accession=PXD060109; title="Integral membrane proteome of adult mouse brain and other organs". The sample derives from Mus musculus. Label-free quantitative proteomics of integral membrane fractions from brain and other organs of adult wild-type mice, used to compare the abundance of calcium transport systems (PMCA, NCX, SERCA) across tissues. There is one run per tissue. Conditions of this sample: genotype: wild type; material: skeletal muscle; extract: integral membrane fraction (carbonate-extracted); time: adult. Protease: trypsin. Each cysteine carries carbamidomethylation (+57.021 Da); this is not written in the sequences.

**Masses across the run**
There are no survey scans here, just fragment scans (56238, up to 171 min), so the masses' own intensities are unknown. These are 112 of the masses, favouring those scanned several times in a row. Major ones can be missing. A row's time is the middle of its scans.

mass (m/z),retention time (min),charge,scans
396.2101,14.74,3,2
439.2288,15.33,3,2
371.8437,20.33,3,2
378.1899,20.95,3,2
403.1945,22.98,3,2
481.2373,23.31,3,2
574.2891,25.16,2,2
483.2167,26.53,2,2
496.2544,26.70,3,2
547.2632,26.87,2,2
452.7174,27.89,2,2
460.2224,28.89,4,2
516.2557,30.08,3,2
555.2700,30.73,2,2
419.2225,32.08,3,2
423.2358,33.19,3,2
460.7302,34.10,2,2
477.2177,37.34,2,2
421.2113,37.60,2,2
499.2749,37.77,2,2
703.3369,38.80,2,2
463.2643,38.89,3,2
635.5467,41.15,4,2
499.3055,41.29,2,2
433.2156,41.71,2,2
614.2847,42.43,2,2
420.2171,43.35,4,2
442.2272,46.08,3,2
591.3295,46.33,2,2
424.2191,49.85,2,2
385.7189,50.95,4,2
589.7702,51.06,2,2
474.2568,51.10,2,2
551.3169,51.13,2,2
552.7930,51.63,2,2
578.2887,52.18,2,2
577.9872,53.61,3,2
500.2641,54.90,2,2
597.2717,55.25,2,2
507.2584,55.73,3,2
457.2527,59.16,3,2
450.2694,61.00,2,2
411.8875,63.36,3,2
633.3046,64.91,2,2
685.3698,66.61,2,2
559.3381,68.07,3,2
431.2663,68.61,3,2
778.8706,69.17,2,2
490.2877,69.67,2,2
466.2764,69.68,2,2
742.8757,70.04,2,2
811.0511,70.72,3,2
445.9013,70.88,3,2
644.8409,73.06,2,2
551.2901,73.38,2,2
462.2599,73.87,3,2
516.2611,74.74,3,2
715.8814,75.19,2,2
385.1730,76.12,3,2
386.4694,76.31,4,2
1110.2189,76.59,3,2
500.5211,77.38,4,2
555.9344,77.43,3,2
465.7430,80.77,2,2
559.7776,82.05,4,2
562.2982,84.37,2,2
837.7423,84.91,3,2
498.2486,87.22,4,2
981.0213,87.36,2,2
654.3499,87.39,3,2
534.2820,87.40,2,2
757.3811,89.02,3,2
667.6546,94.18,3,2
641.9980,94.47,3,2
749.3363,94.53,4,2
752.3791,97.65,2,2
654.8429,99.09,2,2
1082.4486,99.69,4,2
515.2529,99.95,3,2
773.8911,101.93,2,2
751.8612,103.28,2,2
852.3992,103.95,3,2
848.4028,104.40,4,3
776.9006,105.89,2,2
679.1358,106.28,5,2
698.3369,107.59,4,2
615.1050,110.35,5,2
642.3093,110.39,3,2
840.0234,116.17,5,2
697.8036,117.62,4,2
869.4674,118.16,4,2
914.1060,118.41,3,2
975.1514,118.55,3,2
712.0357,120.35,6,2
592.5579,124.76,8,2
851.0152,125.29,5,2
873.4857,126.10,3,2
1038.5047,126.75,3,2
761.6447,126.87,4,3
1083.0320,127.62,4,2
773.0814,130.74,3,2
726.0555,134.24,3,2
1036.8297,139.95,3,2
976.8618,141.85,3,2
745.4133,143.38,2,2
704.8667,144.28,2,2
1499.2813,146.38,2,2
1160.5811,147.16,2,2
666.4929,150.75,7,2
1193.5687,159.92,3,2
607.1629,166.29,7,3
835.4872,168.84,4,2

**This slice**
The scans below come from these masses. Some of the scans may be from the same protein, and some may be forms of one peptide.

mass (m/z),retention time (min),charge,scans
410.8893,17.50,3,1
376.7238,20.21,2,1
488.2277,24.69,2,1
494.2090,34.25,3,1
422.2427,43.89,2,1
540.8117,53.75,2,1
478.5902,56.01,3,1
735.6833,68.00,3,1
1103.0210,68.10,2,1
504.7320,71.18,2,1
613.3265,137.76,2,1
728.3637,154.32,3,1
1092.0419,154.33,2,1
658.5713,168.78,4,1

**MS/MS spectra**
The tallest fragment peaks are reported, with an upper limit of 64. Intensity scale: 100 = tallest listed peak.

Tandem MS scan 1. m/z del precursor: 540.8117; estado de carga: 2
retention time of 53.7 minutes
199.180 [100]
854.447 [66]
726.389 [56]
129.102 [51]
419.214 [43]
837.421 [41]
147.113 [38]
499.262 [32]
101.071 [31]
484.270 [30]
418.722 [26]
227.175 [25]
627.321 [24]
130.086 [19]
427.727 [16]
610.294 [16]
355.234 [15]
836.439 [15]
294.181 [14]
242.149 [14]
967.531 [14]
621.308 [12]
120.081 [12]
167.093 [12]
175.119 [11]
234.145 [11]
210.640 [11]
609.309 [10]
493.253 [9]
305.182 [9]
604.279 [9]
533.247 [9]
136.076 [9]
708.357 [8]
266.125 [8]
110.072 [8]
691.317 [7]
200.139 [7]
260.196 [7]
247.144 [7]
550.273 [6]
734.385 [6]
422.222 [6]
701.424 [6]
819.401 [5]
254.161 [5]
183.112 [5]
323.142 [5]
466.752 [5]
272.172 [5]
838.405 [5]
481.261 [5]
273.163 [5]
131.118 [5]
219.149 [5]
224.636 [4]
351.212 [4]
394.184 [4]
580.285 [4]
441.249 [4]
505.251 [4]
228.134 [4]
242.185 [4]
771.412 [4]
Peak assignments: -
Candidate: unidentified

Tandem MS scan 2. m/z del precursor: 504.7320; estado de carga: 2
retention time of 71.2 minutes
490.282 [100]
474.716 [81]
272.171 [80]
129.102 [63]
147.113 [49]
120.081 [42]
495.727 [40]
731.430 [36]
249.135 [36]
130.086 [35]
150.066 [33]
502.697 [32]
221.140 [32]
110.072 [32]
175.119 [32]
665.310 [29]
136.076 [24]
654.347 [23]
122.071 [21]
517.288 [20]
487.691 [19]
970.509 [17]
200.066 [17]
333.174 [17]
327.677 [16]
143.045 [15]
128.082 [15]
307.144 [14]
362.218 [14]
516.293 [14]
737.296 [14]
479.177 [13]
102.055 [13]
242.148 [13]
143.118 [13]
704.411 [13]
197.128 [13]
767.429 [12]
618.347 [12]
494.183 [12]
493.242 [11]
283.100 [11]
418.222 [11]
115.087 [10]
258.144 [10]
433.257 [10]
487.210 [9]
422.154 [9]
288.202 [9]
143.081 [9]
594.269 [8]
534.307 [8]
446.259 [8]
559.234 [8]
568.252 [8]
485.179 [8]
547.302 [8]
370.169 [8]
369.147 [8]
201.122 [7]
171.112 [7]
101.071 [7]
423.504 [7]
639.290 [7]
Peak assignments: -
Candidate: unassigned

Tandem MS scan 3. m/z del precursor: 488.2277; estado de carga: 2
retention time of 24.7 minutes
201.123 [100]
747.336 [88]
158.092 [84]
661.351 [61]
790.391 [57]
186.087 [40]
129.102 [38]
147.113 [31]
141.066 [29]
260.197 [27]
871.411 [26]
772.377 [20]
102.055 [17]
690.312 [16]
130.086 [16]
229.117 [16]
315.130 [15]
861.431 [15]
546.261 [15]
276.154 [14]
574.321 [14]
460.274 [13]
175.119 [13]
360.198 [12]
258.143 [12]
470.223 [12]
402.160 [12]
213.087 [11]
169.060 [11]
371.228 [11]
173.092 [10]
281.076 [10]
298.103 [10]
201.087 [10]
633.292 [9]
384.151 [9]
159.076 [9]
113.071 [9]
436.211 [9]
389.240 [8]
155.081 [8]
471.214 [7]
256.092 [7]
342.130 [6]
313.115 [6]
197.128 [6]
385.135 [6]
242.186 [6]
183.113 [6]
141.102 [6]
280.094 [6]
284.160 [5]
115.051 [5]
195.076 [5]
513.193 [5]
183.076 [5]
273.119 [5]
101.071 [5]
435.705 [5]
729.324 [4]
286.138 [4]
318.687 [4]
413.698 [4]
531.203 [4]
Peak assignments:
| m/z | ion |
|---|---|
| 175.119 | y1 |
| 360.198 | y4 |
| 546.261 | y6 |
| 633.292 | y7 |
| 690.312 | y8 |
| 747.336 | y9 |
| 229.117 | b2 |
| 286.138 | b3 |
| 158.092 | y1-NH3 |
| 729.324 | y9-H2O |
| 201.123 | a2 |
| 258.143 | a3 |
| 186.087 | int. GGA |
| 315.130 | int. EGGA |
| 102.055 | imm(E) |
Candidate: DLGGSGEGGAR
Estimated confidence: 99%

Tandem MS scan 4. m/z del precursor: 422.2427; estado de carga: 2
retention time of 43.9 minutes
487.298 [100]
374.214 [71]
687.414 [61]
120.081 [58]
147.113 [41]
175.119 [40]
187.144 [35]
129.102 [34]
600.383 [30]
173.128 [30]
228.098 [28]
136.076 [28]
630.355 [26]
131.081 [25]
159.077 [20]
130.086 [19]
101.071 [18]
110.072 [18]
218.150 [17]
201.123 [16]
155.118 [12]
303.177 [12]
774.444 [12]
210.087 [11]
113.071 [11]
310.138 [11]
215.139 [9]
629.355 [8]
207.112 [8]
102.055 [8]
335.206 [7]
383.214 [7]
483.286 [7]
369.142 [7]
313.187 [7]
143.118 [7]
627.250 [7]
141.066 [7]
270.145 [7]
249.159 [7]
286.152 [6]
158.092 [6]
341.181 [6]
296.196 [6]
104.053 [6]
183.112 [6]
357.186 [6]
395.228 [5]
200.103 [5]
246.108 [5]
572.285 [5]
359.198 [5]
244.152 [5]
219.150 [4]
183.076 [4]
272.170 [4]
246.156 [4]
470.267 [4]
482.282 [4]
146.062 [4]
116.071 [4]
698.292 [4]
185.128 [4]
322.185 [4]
Peak assignments:
| m/z | ion |
|---|---|
| 175.119 | y1 |
| 303.177 | y2 |
| 374.214 | y3 |
| 470.267 | b5 |
| 158.092 | y1-NH3 |
| 286.152 | y2-NH3 |
| 357.186 | y3-NH3 |
| 129.102 | a2 |
| 101.071 | imm(Q) |
Candidate: GVKGQAQR
Estimated confidence: 35%
Competing matches: REALAQR [20%]; anything else [45%]
More than one sequence is compatible with the scan.

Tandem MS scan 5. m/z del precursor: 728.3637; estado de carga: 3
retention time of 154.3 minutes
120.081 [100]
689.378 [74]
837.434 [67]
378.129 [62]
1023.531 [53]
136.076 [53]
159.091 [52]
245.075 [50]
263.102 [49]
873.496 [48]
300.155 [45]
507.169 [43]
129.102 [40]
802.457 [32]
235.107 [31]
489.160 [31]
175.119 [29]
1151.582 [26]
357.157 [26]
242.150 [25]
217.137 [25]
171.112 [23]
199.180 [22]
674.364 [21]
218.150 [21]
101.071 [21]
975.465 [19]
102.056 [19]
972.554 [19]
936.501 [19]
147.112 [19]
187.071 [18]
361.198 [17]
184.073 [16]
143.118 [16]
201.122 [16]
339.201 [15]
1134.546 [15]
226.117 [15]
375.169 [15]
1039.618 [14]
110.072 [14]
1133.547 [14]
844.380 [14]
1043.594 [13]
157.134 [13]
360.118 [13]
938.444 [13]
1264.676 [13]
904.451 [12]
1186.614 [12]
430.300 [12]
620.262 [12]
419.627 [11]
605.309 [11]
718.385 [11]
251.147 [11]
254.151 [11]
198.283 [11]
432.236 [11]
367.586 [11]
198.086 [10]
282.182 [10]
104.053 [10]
Peak assignments:
| m/z | ion |
|---|---|
| 147.112 | y1 |
| 218.150 | y2 |
| 430.300 | y4 |
| 674.364 | y6 |
| 837.434 | y7 |
| 936.501 | y8 |
| 1023.531 | y9 |
| 1151.582 | y10 |
| 1264.676 | y11 |
| 689.378 | y12++ |
| 263.102 | b2 |
| 378.129 | b3 |
| 507.169 | b4 |
| 129.102 | y1-H2O |
| 201.122 | y2-NH3 |
| 360.118 | b3-H2O |
| 489.160 | b4-H2O |
| 235.107 | a2 |
| 143.118 | int. LG-CO |
| 171.112 | int. LG |
| 187.071 | int. GE |
| 242.150 | int. IQ |
| 245.075 | int. DE |
| 300.155 | int. ELG |
| 101.071 | imm(Q) |
| 102.056 | imm(E) |
| 120.081 | imm(F) |
| 136.076 | imm(Y) |
Candidate: [+27.9949]-SFDELGEIIQSVYEDLVAK
Estimated confidence: 60%
Competing matches: S[+27.9949]FDELGEIIQSVYEDLVAK [25%]; anything else [15%]
Too few site-determining ions to place the modification firmly.

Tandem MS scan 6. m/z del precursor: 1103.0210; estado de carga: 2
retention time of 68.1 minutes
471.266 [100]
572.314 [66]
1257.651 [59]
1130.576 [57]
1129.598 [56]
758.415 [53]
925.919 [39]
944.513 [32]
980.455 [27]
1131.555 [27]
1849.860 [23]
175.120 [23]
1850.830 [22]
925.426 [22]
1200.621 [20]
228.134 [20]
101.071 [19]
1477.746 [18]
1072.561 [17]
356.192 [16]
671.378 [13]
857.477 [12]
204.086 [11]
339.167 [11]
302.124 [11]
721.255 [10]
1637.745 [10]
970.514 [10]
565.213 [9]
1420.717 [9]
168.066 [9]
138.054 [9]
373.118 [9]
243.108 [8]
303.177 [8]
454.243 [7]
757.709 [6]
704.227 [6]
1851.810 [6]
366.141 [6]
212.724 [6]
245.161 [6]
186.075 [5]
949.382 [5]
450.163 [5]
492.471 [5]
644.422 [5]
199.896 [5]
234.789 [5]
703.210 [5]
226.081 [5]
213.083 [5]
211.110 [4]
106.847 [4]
Peak assignments:
| m/z | ion |
|---|---|
| 175.120 | y1 |
| 303.177 | y2 |
| 471.266 | y4 |
| 572.314 | y5 |
| 671.378 | y6 |
| 758.415 | y7 |
| 857.477 | y8 |
| 944.513 | y9 |
| 1072.561 | y11 |
| 1129.598 | y12 |
| 1200.621 | y13 |
| 1257.651 | y14 |
| 1420.717 | y15 |
| 1477.746 | y16 |
| 1849.860 | y19 |
| 925.426 | y19++ |
| 228.134 | b2 |
| 356.192 | b3 |
| 454.243 | y4-NH3 |
| 980.455 | y20-H2O++ |
| 211.110 | b2-NH3 |
| 339.167 | b3-NH3 |
| 243.108 | int. NQ |
| 373.118 | int. PDC |
| 101.071 | imm(Q) |
Candidate: LNQPDCGYGAGGASVSVTPAQR
Estimated confidence: 99%

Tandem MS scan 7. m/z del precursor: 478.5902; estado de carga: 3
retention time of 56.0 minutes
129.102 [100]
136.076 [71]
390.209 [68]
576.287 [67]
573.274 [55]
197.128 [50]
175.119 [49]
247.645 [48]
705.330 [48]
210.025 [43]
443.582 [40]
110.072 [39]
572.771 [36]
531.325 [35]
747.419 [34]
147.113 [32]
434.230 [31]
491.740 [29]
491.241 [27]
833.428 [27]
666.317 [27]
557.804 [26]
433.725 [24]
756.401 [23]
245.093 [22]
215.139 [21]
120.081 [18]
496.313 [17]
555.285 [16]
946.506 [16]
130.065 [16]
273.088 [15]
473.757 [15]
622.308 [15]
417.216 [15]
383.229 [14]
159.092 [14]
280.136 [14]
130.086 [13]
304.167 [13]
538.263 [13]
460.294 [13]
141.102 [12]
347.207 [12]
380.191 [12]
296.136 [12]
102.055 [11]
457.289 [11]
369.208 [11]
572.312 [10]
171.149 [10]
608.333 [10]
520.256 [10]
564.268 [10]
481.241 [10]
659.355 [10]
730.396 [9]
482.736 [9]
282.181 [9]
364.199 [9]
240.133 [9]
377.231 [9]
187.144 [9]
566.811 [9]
Peak assignments: -
Candidate: not identified

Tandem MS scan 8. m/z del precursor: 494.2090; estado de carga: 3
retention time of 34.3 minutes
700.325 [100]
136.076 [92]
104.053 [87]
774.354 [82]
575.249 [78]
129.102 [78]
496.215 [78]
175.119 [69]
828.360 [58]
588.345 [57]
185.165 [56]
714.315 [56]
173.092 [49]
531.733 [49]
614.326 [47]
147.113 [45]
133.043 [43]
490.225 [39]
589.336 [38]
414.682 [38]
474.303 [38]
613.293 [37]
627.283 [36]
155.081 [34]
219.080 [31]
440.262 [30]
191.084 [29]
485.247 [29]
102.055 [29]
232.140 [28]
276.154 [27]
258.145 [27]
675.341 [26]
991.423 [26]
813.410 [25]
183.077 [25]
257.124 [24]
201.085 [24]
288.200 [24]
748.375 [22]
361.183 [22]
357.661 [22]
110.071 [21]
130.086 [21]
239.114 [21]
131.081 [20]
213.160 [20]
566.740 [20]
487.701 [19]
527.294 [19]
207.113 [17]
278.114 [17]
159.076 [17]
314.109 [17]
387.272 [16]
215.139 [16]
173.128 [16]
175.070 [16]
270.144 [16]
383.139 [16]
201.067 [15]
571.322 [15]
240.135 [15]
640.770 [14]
Peak assignments:
| m/z | ion |
|---|---|
| 175.119 | y1 |
| 232.140 | y2 |
| 361.183 | y3 |
| 490.225 | y4 |
| 627.283 | y5 |
| 714.315 | y6 |
| 357.661 | y6++ |
| 828.360 | y7 |
| 414.682 | y7++ |
| 991.423 | y8 |
| 496.215 | y8++ |
| 531.733 | y9++ |
| 575.249 | y10++ |
| 640.770 | y11++ |
| 201.085 | b2 |
| 487.701 | y8-NH3++ |
| 566.740 | y10-NH3++ |
| 183.077 | b2-H2O |
| 102.055 | a1 |
| 173.092 | a2 |
| 131.081 | int. SA-CO |
| 159.076 | int. SA |
| 191.084 | int. MS-CO |
| 219.080 | int. MS |
| 278.114 | int. YN |
| 104.053 | imm(M) |
| 110.071 | imm(H) |
| 136.076 | imm(Y) |
Candidate: EAMSAYNSHEEGR
Estimated confidence: 99%
Likely also present: VLCSSPAPR, 2+, precursor 493.76. Ions: b2 213.160, y4 440.262, y5 527.294, y6 614.326, y7 774.354

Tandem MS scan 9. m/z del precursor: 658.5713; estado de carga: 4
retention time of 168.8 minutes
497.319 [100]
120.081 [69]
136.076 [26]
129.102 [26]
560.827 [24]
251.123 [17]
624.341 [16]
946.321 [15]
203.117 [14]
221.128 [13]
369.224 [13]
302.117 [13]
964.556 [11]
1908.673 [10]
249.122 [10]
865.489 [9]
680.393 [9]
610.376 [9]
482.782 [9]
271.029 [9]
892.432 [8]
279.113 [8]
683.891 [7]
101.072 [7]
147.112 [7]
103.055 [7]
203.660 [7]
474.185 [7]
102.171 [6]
Peak assignments: -
Candidate: unknown

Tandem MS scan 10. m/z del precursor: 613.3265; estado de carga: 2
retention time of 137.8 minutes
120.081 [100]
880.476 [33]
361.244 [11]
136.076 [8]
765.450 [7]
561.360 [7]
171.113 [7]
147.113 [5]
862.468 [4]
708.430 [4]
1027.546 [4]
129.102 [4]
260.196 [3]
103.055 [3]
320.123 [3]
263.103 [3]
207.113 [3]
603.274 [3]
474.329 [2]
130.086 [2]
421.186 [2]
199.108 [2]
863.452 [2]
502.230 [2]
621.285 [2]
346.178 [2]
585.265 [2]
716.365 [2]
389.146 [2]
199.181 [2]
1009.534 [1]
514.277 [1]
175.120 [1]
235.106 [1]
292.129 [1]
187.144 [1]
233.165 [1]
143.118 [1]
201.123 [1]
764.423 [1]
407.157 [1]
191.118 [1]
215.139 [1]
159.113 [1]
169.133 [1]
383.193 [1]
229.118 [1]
Peak assignments:
| m/z | ion |
|---|---|
| 147.113 | y1 |
| 260.196 | y2 |
| 863.452 | y7 |
| 129.102 | y1-H2O |
| 130.086 | y1-NH3 |
| 199.108 | b2-NH3 |
| 346.178 | b3-NH3 |
| 143.118 | int. LG-CO |
| 171.113 | int. LG |
| 207.113 | int. SF-CO |
| 235.106 | int. SF |
| 120.081 | imm(F) |
Candidate: KSFICCLGLK
Estimated confidence: 40%
Competing matches: anything else [60%]

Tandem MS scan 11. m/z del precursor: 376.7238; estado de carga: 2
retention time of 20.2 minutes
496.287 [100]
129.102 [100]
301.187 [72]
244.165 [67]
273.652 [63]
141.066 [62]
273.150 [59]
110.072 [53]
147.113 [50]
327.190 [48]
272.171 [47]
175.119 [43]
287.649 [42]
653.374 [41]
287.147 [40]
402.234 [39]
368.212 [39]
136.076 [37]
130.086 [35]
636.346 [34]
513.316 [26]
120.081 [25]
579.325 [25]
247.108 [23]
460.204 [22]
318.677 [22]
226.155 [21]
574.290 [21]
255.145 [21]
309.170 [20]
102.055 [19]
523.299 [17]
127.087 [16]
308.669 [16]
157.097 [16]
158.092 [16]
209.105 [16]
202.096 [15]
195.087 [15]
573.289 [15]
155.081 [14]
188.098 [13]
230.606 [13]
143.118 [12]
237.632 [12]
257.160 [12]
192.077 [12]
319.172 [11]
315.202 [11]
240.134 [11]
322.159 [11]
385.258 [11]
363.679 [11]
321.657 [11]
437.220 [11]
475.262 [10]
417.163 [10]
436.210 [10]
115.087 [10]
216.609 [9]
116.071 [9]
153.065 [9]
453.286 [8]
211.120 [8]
Peak assignments: -
Candidate: no reliable match

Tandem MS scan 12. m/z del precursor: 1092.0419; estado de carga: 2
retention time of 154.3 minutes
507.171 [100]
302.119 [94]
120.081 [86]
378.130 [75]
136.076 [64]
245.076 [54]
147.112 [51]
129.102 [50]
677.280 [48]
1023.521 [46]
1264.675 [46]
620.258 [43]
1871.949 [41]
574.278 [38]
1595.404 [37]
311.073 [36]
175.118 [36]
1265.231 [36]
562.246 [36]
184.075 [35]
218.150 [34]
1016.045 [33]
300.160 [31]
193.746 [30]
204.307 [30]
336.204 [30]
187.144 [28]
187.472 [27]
Peak assignments:
| m/z | ion |
|---|---|
| 147.112 | y1 |
| 218.150 | y2 |
| 1023.521 | y9 |
| 1264.675 | y11 |
| 378.130 | b3 |
| 507.171 | b4 |
| 620.258 | b5 |
| 677.280 | b6 |
| 129.102 | y1-H2O |
| 245.076 | int. DE |
| 120.081 | imm(F) |
| 136.076 | imm(Y) |
Candidate: [+27.9949]-SFDELGEIIQSVYEDLVAK
Estimated confidence: 40%
Competing matches: anything else [60%]

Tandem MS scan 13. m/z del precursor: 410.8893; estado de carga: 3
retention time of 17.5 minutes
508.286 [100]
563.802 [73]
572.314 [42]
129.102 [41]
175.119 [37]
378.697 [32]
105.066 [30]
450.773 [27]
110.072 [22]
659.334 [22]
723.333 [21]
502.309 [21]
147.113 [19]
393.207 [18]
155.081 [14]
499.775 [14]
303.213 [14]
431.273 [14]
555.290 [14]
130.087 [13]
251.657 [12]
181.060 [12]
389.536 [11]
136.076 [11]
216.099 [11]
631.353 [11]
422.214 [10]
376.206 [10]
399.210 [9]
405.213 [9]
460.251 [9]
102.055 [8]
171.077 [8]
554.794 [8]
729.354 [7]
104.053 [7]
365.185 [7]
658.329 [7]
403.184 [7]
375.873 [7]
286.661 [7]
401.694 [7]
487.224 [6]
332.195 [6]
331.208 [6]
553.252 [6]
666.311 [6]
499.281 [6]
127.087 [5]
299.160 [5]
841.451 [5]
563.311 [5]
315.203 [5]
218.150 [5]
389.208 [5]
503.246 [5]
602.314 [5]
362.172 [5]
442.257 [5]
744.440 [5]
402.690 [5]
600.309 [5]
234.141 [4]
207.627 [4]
Peak assignments:
| m/z | ion |
|---|---|
| 175.119 | y1 |
| 303.213 | y2 |
| 431.273 | y3 |
| 502.309 | y4 |
| 251.657 | y4++ |
| 631.353 | y5 |
| 744.440 | y6 |
| 450.773 | y7++ |
| 508.286 | y8++ |
| 572.314 | y9++ |
| 216.099 | b2 |
| 487.224 | b4 |
| 600.309 | b5 |
| 729.354 | b6 |
| 207.627 | y3-NH3++ |
| 442.257 | y7-NH3++ |
| 499.281 | y8-H2O++ |
| 499.775 | y8-NH3++ |
| 563.311 | y9-H2O++ |
| 563.802 | y9-NH3++ |
| 405.213 | parent-NH3+++ |
| 102.055 | imm(E) |
Candidate: SQDRLEAQKR
Estimated confidence: 99%

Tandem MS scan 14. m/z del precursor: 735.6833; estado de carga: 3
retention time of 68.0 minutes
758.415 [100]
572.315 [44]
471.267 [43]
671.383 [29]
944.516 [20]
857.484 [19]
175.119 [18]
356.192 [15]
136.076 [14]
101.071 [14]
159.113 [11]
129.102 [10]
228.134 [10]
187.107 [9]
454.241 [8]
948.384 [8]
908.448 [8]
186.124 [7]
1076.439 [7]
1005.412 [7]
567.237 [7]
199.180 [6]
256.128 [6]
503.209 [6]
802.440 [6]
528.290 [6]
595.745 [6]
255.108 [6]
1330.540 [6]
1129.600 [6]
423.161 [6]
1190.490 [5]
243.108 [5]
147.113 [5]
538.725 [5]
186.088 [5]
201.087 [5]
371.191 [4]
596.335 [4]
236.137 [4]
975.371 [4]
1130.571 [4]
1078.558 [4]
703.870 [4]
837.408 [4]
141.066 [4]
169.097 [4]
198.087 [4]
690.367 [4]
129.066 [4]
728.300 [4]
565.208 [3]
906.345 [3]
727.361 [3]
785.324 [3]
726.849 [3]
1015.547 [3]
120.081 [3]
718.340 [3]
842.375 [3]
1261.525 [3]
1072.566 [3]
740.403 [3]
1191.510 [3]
Same neutral mass as scan 6, in a different charge state and at about the same time. The peaks in common include that scan's y4, y5, y6, y7, y8, y9, y11 and y12.
Peak assignments:
| m/z | ion |
|---|---|
| 175.119 | y1 |
| 471.267 | y4 |
| 236.137 | y4++ |
| 572.315 | y5 |
| 671.383 | y6 |
| 758.415 | y7 |
| 857.484 | y8 |
| 944.516 | y9 |
| 1015.547 | y10 |
| 1072.566 | y11 |
| 1129.600 | y12 |
| 228.134 | b2 |
| 356.192 | b3 |
| 728.300 | b6 |
| 785.324 | b7 |
| 948.384 | b8 |
| 1005.412 | b9 |
| 1076.439 | b10 |
| 1190.490 | b12 |
| 1261.525 | b13 |
| 454.241 | y4-NH3 |
| 740.403 | y7-H2O |
| 1330.540 | b14-H2O |
| 129.066 | int. GA |
| 159.113 | int. SV-CO |
| 169.097 | int. PA |
| 186.088 | int. GAG |
| 187.107 | int. SV |
| 243.108 | int. NQ |
| 101.071 | imm(Q) |
| 136.076 | imm(Y) |
Candidate: LNQPDCGYGAGGASVSVTPAQR
Estimated confidence: 99%

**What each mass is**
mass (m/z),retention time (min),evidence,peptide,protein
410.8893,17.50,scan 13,SQDRLEAQKR,Nucb1
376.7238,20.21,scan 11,unassigned,-
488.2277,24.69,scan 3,DLGGSGEGGAR,Nlrx1
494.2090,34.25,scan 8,EAMSAYNSHEEGR,Agl
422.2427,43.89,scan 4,GVKGQAQR (only a guess),-
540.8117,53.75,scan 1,unassigned,-
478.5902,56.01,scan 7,unassigned,-
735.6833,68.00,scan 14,LNQPDCGYGAGGASVSVTPAQR,Nlrx1
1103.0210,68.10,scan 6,LNQPDCGYGAGGASVSVTPAQR,Nlrx1
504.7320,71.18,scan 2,unassigned,-
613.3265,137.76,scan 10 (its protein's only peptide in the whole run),KSFICCLGLK (only a guess),"Zfp40, if the peptide is right (rests on one peptide)"
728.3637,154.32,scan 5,[+27.9949]-SFDELGEIIQSVYEDLVAK (site uncertain),Acly
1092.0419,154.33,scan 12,[+27.9949]-SFDELGEIIQSVYEDLVAK (only a guess),"Acly, if the peptide is right"
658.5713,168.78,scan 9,unassigned,-

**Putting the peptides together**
- Scans 3, 6 and 14: 2 peptides of NLR family member X1 (Nlrx1, Q3TL44). These scans cover residues 326-347 and 885-895 of its 975 residues.